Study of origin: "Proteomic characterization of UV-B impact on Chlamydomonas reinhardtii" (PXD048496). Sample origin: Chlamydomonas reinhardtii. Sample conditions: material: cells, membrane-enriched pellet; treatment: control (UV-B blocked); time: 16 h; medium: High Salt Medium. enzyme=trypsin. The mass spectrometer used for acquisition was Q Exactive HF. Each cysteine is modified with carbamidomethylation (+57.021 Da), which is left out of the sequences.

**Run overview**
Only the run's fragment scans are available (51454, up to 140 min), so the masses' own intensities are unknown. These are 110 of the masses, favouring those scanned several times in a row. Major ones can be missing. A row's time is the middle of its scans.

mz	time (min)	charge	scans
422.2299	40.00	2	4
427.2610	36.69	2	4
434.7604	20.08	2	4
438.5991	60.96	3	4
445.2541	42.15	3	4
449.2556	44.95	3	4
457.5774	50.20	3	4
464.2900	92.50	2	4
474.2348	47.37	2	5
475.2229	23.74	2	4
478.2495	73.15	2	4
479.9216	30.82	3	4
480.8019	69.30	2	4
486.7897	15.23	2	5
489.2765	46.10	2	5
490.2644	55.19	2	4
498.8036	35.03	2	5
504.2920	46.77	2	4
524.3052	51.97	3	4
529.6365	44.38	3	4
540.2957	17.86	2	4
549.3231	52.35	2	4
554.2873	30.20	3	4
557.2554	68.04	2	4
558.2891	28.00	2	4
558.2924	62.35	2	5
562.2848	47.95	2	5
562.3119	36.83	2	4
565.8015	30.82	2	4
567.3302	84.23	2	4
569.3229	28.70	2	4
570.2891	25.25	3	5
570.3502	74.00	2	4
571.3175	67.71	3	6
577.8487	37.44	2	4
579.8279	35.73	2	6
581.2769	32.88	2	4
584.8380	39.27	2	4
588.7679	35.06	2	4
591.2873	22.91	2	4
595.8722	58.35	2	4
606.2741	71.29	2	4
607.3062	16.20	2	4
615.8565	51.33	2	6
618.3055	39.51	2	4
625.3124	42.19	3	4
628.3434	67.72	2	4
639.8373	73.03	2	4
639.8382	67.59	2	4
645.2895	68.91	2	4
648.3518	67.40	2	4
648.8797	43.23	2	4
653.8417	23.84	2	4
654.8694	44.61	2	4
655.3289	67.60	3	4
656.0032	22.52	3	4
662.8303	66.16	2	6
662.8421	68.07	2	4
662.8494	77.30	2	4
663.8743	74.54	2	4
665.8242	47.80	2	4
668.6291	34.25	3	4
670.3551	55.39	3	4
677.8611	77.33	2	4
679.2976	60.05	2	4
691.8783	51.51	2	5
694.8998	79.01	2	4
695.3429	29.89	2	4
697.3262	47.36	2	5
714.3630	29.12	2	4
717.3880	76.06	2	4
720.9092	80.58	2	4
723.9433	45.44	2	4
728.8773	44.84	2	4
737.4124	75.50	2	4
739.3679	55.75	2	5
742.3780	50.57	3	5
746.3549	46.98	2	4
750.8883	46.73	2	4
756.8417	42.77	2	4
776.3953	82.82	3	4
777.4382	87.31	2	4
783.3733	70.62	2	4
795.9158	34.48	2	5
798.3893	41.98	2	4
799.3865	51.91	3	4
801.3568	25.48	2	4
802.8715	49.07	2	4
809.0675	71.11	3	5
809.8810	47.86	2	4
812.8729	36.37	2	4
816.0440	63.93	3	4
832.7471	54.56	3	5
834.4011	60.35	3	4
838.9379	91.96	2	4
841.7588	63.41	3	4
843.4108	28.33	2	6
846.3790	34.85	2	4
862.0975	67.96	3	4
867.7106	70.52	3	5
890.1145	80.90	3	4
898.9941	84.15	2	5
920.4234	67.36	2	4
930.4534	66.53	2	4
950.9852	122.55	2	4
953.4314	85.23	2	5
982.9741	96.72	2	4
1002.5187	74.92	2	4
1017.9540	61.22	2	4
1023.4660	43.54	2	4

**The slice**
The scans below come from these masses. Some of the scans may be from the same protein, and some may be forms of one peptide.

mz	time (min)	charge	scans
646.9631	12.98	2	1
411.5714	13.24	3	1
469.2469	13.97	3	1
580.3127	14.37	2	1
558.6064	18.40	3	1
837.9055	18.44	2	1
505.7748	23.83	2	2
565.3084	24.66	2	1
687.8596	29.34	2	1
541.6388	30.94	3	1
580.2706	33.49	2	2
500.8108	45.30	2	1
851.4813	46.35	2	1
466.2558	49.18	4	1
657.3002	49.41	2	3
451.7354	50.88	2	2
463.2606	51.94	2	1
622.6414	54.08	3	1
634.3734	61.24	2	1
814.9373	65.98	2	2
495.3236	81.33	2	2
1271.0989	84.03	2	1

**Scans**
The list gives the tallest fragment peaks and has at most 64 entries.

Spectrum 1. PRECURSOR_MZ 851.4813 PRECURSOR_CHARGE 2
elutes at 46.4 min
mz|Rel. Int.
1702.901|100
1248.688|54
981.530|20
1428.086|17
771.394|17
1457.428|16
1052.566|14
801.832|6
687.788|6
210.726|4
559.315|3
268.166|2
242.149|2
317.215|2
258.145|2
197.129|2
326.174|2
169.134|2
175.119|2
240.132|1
Best hit: SLGPVPVAPIPDGGQAVK
Confidence in the match: 0.90
From: Insulin-degrading enzyme (CHLRE_09g386113v5, A0A2K3DCD4)
What each peak is: b3-18 (240.132) | b3 (258.145) | y3 (317.215) | y6 (559.315) | y8 (771.394) | y10 (981.530) | y11 (1052.566) | y13 (1248.688)

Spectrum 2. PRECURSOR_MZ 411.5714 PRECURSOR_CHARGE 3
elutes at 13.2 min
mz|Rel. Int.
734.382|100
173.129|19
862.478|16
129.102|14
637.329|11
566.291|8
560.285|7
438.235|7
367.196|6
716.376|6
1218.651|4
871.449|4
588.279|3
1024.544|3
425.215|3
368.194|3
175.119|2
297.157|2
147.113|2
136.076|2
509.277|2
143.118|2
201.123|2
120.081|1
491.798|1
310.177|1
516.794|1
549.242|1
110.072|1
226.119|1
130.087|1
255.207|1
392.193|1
Best hit: SIGIKPAGAAGYK
Confidence in the match: 0.99
From: Pherophorin-C6 protein (Q3HTK1)
What each peak is: y1-18 (129.102) | y1-17 (130.087) | immonium Y (136.076) | y1 (147.113) | a2 (173.129) | b2 (201.123) | internal-PAG (226.119) | internal-PAGA (297.157) | y2 (310.177) | y3 (367.196) | internal-PAGAA (368.194) | internal-PAGAAG (425.215) | y4 (438.235) | y5 (509.277) | y11^2+ (516.794) | y6 (566.291) | y7 (637.329) | y8 (734.382) | y9 (862.478)

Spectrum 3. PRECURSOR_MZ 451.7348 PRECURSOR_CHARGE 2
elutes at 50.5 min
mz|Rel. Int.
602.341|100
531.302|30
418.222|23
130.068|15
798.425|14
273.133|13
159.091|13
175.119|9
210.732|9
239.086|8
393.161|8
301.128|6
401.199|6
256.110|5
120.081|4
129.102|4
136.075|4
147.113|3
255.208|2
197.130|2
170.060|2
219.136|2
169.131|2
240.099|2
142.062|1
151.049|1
Best hit: NWALWGR
Confidence in the match: 0.99
From: proline--tRNA ligase (CHLRE_10g429100v5, A0A2K3D9Q8)
What each peak is: immonium W (159.091) | y1 (175.119) | a2 (273.133) | b2 (301.128) | y3-17 (401.199) | y3 (418.222) | y4 (531.302) | y5 (602.341)

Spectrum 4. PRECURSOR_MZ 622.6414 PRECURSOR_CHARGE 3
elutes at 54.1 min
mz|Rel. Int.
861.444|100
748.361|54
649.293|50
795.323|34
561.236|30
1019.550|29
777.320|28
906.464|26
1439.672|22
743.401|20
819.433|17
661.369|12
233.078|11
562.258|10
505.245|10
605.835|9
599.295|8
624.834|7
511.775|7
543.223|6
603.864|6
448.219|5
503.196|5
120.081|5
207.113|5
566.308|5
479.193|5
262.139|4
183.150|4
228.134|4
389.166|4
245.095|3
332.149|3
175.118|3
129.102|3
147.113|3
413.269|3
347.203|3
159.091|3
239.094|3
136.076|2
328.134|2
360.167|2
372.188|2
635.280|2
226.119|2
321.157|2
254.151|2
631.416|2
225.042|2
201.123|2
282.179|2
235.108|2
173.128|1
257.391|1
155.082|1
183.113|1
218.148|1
Best hit: FSPM(+15.99)TTNPIIVSGGWDK
Confidence in the match: 0.99
From: Small ribosomal subunit protein RACK1 (GBLP, P25387)
What each peak is: immonium F (120.081) | y1-18 (129.102) | y1 (147.113) | immonium W (159.091) | a2 (207.113) | b2 (235.108) | internal-PM(+15.99) (245.095) | y2 (262.139) | y3 (448.219) | b4 (479.193) | y4 (505.245) | internal-PM(+15.99)TTN (561.236) | y5 (562.258) | y6 (649.293) | y7 (748.361) | b7-18 (777.320) | b7 (795.323) | y8 (861.444)

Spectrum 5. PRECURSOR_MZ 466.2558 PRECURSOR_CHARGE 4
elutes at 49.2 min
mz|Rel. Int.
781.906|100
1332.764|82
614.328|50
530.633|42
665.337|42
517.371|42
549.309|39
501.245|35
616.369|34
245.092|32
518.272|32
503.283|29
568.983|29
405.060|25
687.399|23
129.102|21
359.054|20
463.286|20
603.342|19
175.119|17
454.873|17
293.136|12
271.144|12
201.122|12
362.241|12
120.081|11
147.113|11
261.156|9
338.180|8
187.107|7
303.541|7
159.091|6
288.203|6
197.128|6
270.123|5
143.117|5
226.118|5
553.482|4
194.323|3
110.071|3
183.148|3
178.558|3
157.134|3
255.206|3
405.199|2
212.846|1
Best hit: SIVDDLRPEFNITSKK
Confidence in the match: 0.90
From: Small ribosomal subunit protein RACK1 (GBLP, P25387)
What each peak is: immonium F (120.081) | y1-18 (129.102) | y1 (147.113) | b2 (201.122) | y3 (362.241) | y4 (463.286) | y13^2+ (781.906) | y11 (1332.764)

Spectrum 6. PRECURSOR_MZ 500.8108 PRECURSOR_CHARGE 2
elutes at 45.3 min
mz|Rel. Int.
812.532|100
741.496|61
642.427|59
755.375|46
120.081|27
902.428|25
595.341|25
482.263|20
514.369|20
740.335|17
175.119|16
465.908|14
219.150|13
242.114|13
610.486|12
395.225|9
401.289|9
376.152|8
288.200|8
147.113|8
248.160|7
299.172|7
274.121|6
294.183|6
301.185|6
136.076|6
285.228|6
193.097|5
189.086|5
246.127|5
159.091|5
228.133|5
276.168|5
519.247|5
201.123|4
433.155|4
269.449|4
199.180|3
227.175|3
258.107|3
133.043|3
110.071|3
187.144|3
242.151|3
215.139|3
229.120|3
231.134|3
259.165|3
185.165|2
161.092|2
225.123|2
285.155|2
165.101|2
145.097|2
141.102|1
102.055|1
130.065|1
Best hit: STAVQLLLR
Confidence in the match: 0.99
From: Uncharacterized protein (CHLRE_12g495500v5, A0A2K3D205)
What each peak is: a2 (161.092) | y1 (175.119) | b2 (189.086) | internal-LL-28 (199.180) | internal-LL (227.175) | internal-VQ (228.133) | b3-18 (242.114) | internal-QL (242.151) | y2 (288.200) | internal-AVQ (299.172) | y3 (401.289) | y4 (514.369) | y5 (642.427) | y6 (741.496) | y7 (812.532)
Probable co-eluting peptide: VFCISFTK (2+, m/z 501.26): y1 (147.113) | y2 (248.160) | y3 (395.225) | y4 (482.263) | y5 (595.341) | y6 (755.375)

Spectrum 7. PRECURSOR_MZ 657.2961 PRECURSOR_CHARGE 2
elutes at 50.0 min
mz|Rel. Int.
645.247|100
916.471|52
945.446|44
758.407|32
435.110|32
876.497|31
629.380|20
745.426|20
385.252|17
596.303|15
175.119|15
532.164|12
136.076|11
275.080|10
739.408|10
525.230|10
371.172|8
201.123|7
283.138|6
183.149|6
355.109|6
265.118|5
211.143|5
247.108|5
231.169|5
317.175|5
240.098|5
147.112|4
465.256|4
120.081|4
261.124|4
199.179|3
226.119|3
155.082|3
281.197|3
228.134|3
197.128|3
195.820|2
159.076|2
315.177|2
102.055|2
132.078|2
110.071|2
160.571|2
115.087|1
Best hit: NCCPLYTSSLV
Confidence in the match: 0.98
From: Pherophorin-C6 protein (Q3HTK1)
What each peak is: immonium Y (136.076) | y2 (231.169) | b2 (275.080) | internal-CPL (371.172) | b3 (435.110) | b4 (532.164) | b5 (645.247)

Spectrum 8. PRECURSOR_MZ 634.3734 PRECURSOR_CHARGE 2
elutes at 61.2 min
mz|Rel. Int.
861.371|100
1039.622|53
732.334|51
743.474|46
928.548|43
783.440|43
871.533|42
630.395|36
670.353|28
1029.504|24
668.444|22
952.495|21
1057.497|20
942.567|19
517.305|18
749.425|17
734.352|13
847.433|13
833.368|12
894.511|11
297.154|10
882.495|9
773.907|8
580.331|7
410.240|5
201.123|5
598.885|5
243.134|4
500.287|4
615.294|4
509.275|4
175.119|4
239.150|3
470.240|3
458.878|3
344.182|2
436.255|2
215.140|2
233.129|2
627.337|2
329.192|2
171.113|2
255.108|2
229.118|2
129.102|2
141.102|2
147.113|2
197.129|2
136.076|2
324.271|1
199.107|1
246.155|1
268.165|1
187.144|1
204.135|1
Best hit: EVPAQLLSLAAR
Confidence in the match: 0.99
From: Uncharacterized protein (CHLRE_03g163700v5, A0A2K3DWL3)
What each peak is: y1 (175.119) | a2 (201.123) | b2 (229.118) | y2 (246.155) | internal-VPA (268.165) | internal-PAQ (297.154) | internal-PAQL (410.240) | y5-17 (500.287) | y5 (517.305) | y6 (630.395) | y7 (743.474) | y8 (871.533) | y9 (942.567) | y10 (1039.622)

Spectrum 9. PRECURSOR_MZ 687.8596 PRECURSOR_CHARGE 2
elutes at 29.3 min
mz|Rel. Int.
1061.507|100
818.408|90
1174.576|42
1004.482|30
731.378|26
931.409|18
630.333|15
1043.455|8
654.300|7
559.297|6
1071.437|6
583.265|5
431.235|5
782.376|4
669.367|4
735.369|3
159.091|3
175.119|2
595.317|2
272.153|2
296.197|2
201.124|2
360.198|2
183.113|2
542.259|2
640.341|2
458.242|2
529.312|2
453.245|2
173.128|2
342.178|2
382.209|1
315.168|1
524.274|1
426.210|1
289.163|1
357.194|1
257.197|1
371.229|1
Best hit: VTLGWSTAQAAGGR
Confidence in the match: 0.99
From: Pherophorin-C6 protein (Q3HTK1)
What each peak is: immonium W (159.091) | a2 (173.128) | y1 (175.119) | b2-18 (183.113) | b2 (201.124) | y3 (289.163) | b3-18 (296.197) | internal-AQAA (342.178) | y8-18^2+ (357.194) | y4 (360.198) | b4 (371.229) | y5 (431.235) | internal-TLGW (458.242) | y6-17 (542.259) | y6 (559.297) | y7 (630.333) | y8 (731.378) | y9 (818.408) | y10 (1004.482) | y11 (1061.507) | y12 (1174.576)
Probable co-eluting peptide: NSLENYAYNMR (2+, m/z 687.81): b3 (315.168) | y4 (583.265) | y5 (654.300) | y7 (931.409)

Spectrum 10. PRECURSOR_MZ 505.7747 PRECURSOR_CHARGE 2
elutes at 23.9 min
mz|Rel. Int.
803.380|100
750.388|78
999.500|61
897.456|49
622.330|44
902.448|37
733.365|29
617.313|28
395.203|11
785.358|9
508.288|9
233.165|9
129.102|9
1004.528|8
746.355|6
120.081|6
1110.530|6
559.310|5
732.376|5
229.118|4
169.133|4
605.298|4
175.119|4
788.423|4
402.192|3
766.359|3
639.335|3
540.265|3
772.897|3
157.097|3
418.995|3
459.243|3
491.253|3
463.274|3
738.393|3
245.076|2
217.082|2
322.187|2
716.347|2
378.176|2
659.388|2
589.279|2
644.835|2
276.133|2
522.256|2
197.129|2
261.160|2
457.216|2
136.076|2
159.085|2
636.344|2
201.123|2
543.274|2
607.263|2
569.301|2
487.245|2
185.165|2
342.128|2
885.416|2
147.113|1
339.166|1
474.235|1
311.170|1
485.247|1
Best hit: IFQNIYGR
Confidence in the match: 0.99
From: NADH dehydrogenase [ubiquinone] flavoprotein 1, mitochondrial (CHLRE_10g422600v5, A8ICJ1)
What each peak is: immonium F (120.081) | immonium Y (136.076) | y1 (175.119) | a2 (233.165) | b2 (261.160) | internal-FQ (276.133) | y3-17 (378.176) | y3 (395.203) | b4-18 (485.247) | y4 (508.288) | y5-17 (605.298) | y5 (622.330) | y6-17 (733.365) | y6 (750.388) | y7 (897.456)

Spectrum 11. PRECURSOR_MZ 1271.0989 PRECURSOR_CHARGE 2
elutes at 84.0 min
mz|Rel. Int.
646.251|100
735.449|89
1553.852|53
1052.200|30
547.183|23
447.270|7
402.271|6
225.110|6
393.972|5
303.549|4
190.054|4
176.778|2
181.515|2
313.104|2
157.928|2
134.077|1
Best hit: (+42.01)-M(+15.99)DQNVFALLGDDENADPHVLAAK
Confidence in the match: 0.60
Runners-up: something unlisted, probability 0.40
From: Hyaluronan/mRNA-binding protein domain-containing protein (CHLRE_09g393358v5, A8J087), if the peptide is right
What each peak is: b1 (190.054) | y4 (402.271) | internal-PHVL (447.270) | b4 (547.183) | b5 (646.251) | y7 (735.449)

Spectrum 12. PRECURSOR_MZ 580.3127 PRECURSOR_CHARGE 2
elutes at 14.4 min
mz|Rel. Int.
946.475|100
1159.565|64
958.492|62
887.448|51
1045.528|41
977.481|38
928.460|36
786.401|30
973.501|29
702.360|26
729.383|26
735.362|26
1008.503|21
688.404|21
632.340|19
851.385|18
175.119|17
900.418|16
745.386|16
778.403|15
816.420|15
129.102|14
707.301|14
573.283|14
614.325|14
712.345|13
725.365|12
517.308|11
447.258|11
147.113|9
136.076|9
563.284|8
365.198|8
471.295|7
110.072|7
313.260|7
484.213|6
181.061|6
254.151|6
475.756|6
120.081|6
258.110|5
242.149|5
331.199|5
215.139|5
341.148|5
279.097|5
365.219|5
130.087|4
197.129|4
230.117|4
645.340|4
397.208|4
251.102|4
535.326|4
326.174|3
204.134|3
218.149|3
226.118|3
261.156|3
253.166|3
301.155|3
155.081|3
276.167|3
Best hit: LSATGPDQLTR with an M+1 precursor
Confidence in the match: 0.99
From: peptidylprolyl isomerase (CHLRE_09g399300v5, A0A2K3DCZ2)
What each peak is: y1 (175.119) | b3-18 (254.151) | y2 (276.167) | internal-PDQ (341.148) | y6^2+ (365.198) | y4 (517.308) | y5-18 (614.325) | y5 (632.340) | y6 (729.383) | y7 (786.401) | y8 (887.448) | y9 (958.492) | y10 (1045.528)

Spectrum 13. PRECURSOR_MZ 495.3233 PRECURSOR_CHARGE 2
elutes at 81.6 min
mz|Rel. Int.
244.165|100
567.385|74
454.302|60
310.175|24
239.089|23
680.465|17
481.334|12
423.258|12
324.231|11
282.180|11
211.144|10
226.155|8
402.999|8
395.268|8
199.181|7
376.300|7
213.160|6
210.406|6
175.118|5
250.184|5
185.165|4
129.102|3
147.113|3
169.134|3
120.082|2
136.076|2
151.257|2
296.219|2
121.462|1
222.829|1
Best hit: (-17.03)-QVVLIPIPK
Confidence in the match: 0.99
From: proline--tRNA ligase (CHLRE_10g429100v5, A0A2K3D9Q8)
What each peak is: y1-18 (129.102) | y1 (147.113) | internal-VL-28 (185.165) | internal-IP (211.144) | internal-VL (213.160) | y2-18 (226.155) | y2 (244.165) | a3 (282.180) | b3 (310.175) | b4 (423.258) | y4 (454.302) | y5 (567.385) | y6 (680.465)

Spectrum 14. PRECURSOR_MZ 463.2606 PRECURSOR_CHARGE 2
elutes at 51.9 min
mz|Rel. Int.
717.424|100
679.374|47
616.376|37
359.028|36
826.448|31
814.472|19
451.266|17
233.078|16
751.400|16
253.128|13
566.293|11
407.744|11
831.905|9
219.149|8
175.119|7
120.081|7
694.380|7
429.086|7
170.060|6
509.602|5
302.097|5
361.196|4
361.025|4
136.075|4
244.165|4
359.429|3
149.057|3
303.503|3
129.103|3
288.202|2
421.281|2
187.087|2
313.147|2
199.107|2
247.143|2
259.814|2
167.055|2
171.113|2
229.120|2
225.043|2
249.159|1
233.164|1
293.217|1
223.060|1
Best hit: VFLDYLR
Confidence in the match: 0.99
From: Vacuolar protein sorting-associated protein 29 (CHLRE_12g499900v5, A8IJ00)
What each peak is: immonium F (120.081) | immonium Y (136.075) | y1 (175.119) | a2 (219.149) | b2 (247.143) | y2 (288.202) | y3 (451.266) | y4 (566.293) | y5 (679.374) | b6 (751.400) | y6 (826.448)

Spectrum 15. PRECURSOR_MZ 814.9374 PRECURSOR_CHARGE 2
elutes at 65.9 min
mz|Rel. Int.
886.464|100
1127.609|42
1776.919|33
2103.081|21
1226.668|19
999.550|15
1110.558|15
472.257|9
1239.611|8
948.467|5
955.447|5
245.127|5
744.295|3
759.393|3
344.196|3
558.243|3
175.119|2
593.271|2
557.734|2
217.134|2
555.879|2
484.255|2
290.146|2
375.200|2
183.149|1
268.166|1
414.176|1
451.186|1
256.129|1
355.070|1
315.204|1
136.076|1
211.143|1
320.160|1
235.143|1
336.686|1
Best hit: SAPFVQIPLGVTEDR
Confidence in the match: 0.99
From: Mg-protoporphyrin IX chelatase (CHLRE_05g242000v5, A8I531)
What each peak is: y1 (175.119) | internal-IP-28 (183.149) | internal-IP (211.143) | internal-PF-28 (217.134) | internal-PF (245.127) | b3 (256.129) | internal-PLG (268.166) | y2 (290.146) | internal-PFV (344.196) | internal-PFVQ (472.257) | b5-18 (484.255) | y8 (886.464) | y9 (999.550) | y10 (1127.609) | y11 (1226.668)

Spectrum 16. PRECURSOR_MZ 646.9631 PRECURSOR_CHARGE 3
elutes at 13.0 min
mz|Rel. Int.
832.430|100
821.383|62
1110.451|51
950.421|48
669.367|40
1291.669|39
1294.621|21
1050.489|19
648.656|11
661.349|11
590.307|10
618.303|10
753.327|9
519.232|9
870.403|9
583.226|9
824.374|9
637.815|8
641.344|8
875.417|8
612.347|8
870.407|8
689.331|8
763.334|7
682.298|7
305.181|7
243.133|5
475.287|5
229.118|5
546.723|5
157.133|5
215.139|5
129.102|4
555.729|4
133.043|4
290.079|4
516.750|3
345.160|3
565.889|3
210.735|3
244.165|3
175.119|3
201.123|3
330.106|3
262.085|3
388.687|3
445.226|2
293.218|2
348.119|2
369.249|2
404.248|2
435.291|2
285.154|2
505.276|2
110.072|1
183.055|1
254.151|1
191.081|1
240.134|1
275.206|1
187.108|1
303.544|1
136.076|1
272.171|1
Best hit: VELGPKDM(+15.99)DNAAVM(+15.99)TCR
Confidence in the match: 0.90
From: proline--tRNA ligase (CHLRE_10g429100v5, A0A2K3D9Q8)
What each peak is: immonium C(cam) (133.043) | y1 (175.119) | a2 (201.123) | b2 (229.118) | y4-64 (519.232) | y4 (583.226) | y5-64 (618.303) | y5 (682.298) | y6 (753.327) | y7 (824.374)
Probable co-eluting peptide: ALCECADAVSAK (2+, m/z 647.79): y3 (305.181) | b3 (345.160) | y4 (404.248) | y5 (475.287) | y7 (661.349) | y8 (821.383) | y9 (950.421) | y10 (1110.451)

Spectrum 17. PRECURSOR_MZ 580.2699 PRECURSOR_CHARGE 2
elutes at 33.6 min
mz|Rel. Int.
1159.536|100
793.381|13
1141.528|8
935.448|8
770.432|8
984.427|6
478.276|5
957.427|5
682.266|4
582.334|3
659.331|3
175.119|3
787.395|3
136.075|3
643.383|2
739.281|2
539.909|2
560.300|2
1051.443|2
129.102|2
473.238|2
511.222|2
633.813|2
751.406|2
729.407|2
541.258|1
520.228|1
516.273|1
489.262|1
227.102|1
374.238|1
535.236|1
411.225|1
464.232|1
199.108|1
Best hit: unidentified

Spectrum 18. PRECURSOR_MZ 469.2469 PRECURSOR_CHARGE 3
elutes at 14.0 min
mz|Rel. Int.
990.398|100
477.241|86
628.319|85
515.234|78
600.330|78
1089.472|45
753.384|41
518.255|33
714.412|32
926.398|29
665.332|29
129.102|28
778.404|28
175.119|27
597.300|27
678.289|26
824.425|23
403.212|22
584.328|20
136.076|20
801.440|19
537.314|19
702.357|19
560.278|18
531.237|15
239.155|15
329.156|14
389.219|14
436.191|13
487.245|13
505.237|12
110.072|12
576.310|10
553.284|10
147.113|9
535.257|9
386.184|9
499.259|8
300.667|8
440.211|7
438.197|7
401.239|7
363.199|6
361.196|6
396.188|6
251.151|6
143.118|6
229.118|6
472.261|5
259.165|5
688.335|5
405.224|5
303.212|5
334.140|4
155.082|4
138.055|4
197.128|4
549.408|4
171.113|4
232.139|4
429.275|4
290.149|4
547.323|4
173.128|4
Best hit: GRDWIIDQM(+15.99)KK
Confidence in the match: 0.95
From: NADH dehydrogenase [ubiquinone] flavoprotein 1, mitochondrial (CHLRE_10g422600v5, A8ICJ1)
What each peak is: y1-18 (129.102) | y1 (147.113) | b3 (329.156) | b4 (515.234) | b5 (628.319) | y5 (665.332) | y6-64 (714.412) | y6 (778.404)
Probable co-eluting peptide: M(+15.99)DKM(+15.99)TVHDVVLVGGSTR (4+, m/z 469.99): y1 (175.119) | y3 (363.199) | y5 (477.241) | y6 (576.310) | b8 (990.398) | b9 (1089.472)

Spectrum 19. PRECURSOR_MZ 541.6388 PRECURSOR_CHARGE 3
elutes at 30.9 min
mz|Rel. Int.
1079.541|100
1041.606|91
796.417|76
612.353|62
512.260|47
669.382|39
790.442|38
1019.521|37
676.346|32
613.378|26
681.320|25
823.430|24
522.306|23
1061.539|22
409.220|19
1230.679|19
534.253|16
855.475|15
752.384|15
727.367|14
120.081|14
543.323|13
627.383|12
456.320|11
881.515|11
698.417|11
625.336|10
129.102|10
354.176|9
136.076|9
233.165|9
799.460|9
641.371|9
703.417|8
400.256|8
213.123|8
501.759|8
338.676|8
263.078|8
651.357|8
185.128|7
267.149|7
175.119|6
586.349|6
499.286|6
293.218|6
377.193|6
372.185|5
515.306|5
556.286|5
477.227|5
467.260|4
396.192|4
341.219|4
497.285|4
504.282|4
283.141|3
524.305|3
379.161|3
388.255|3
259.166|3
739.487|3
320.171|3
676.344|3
Best hit: SLHALFVNQPQQIK
Confidence in the match: 0.90
From: Uncharacterized protein (CHLRE_06g278097v5, A8J980)
What each peak is: immonium F (120.081) | y1-18 (129.102) | b3-18 (320.171) | y3 (388.255) | b4 (409.220) | y4-17 (499.286) | b5 (522.306) | y5 (613.378) | b6-18 (651.357) | b6 (669.382) | y7 (855.475)

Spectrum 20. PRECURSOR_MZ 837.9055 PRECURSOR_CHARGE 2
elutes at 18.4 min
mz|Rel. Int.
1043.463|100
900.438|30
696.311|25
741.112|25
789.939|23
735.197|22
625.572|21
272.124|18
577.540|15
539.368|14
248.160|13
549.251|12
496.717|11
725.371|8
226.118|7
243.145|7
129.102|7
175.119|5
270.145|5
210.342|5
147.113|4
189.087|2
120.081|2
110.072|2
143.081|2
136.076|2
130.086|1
Best hit: TSTVNKAEFFADDTK with an M+1 precursor
Confidence in the match: 0.90
From: Pherophorin-C6 protein (Q3HTK1)
What each peak is: immonium F (120.081) | y1-18 (129.102) | y1-17 (130.086) | y1 (147.113) | b2 (189.087) | internal-NK (243.145) | y2 (248.160) | b3-18 (272.124) | y5 (549.251) | y9 (1043.463)

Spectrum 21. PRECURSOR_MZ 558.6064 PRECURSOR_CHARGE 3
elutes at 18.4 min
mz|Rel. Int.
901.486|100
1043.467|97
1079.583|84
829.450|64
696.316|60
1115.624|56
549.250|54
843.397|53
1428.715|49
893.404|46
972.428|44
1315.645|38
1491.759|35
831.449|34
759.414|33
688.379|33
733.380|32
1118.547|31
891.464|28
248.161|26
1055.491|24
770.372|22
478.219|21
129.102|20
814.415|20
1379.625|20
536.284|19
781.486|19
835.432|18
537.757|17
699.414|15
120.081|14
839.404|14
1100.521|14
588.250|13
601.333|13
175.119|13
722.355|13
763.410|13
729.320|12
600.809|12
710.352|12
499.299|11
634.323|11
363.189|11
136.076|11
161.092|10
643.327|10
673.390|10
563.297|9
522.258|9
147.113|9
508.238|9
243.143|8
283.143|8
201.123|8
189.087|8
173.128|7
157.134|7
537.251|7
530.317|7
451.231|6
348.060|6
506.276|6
Best hit: TSTVNKAEFFADDTK
Confidence in the match: 0.99
From: Pherophorin-C6 protein (Q3HTK1)
What each peak is: immonium F (120.081) | y1-18 (129.102) | y1 (147.113) | a2 (161.092) | b2 (189.087) | y2 (248.161) | y3 (363.189) | y4 (478.219) | y5 (549.250) | y6 (696.316) | y7 (843.397) | y8 (972.428) | y9 (1043.467)

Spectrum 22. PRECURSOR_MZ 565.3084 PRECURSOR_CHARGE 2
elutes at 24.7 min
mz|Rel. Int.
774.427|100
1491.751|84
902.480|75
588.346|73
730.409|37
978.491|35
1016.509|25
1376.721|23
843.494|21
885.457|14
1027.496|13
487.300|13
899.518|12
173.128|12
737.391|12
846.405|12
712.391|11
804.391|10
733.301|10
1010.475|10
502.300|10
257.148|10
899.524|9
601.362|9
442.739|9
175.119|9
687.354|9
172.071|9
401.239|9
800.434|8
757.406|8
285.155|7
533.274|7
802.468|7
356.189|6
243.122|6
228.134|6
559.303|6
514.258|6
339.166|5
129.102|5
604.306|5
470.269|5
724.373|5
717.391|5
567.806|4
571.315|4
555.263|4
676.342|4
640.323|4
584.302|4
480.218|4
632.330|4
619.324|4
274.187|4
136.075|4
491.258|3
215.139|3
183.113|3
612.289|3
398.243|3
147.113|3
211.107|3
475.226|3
Best hit: LNQWTNVVR
Confidence in the match: 0.99
From: proline--tRNA ligase (CHLRE_10g429100v5, A0A2K3D9Q8)
What each peak is: y1 (175.119) | b2-17 (211.107) | b2 (228.134) | y2 (274.187) | b3-17 (339.166) | b3 (356.189) | y7-18^2+ (442.739) | y4-17 (470.269) | y4 (487.300) | y5-17 (571.315) | y5 (588.346) | y6-17 (757.406) | y6 (774.427) | y7-17 (885.457) | y7 (902.480) | y8 (1016.509)
Probable co-eluting peptide: GNLIEVGAQVK (2+, m/z 564.32): y1 (147.113) | b2 (172.071) | b3 (285.155) | b4 (398.243) | y5 (502.300) | y6 (601.362) | y7 (730.409) | y8 (843.494)

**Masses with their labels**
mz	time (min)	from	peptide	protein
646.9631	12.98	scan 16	VELGPKDM(+15.99)DNAAVM(+15.99)TCR	proline--tRNA ligase (A0A2K3D9Q8)
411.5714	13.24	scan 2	SIGIKPAGAAGYK	Pherophorin-C6 protein (Q3HTK1)
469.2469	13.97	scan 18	GRDWIIDQM(+15.99)KK	NADH dehydrogenase [ubiquinone] flavoprotein 1, mitochondrial (A8ICJ1)
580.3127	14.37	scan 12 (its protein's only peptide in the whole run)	LSATGPDQLTR with an M+1 precursor	peptidylprolyl isomerase (A0A2K3DCZ2) (rests on one peptide)
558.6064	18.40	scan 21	TSTVNKAEFFADDTK	Pherophorin-C6 protein (Q3HTK1)
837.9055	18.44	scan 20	TSTVNKAEFFADDTK with an M+1 precursor	Pherophorin-C6 protein (Q3HTK1)
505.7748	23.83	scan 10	IFQNIYGR	NADH dehydrogenase [ubiquinone] flavoprotein 1, mitochondrial (A8ICJ1)
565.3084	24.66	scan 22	LNQWTNVVR	proline--tRNA ligase (A0A2K3D9Q8)
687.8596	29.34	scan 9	VTLGWSTAQAAGGR	Pherophorin-C6 protein (Q3HTK1)
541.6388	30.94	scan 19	SLHALFVNQPQQIK	Uncharacterized protein (A8J980)
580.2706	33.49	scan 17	unlabelled	-
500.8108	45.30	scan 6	STAVQLLLR	Uncharacterized protein (A0A2K3D205)
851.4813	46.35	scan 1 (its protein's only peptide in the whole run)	SLGPVPVAPIPDGGQAVK	Insulin-degrading enzyme (A0A2K3DCD4) (rests on one peptide)
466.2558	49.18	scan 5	SIVDDLRPEFNITSKK	GBLP
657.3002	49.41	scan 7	NCCPLYTSSLV	Pherophorin-C6 protein (Q3HTK1)
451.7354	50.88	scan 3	NWALWGR	proline--tRNA ligase (A0A2K3D9Q8)
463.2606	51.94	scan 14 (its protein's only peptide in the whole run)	VFLDYLR	Vacuolar protein sorting-associated protein 29 (A8IJ00) (rests on one peptide)
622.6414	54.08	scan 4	FSPM(+15.99)TTNPIIVSGGWDK	GBLP
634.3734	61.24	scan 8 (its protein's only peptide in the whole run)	EVPAQLLSLAAR	Uncharacterized protein (A0A2K3DWL3) (rests on one peptide)
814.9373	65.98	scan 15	SAPFVQIPLGVTEDR	Mg-protoporphyrin IX chelatase (A8I531)
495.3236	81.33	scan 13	(-17.03)-QVVLIPIPK	proline--tRNA ligase (A0A2K3D9Q8)
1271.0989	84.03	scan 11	(+42.01)-M(+15.99)DQNVFALLGDDENADPHVLAAK (uncertain)	Hyaluronan/mRNA-binding protein domain-containing protein (A8J087), if the peptide is right

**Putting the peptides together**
- Scans 2, 7, 9, 20 and 21: 4 peptides of Pherophorin-C6 protein (Q3HTK1). These scans cover residues 397-411, 417-429, 445-458 and 491-501 of its 501 residues.
- Scans 3, 13, 16 and 22: 4 peptides of proline--tRNA ligase (CHLRE_10g429100v5, A0A2K3D9Q8). These scans cover residues 189-197, 346-354, 409-425 and 538-544 of its 546 residues.
- Scans 4 and 5: 2 peptides of Small ribosomal subunit protein RACK1 (GBLP, P25387). These scans cover residues 158-174 and 267-282 of its 318 residues.
- Scans 10 and 18: 2 peptides of NADH dehydrogenase [ubiquinone] flavoprotein 1, mitochondrial (CHLRE_10g422600v5, A8ICJ1). These scans cover residues 62-69 and 93-103 of its 484 residues.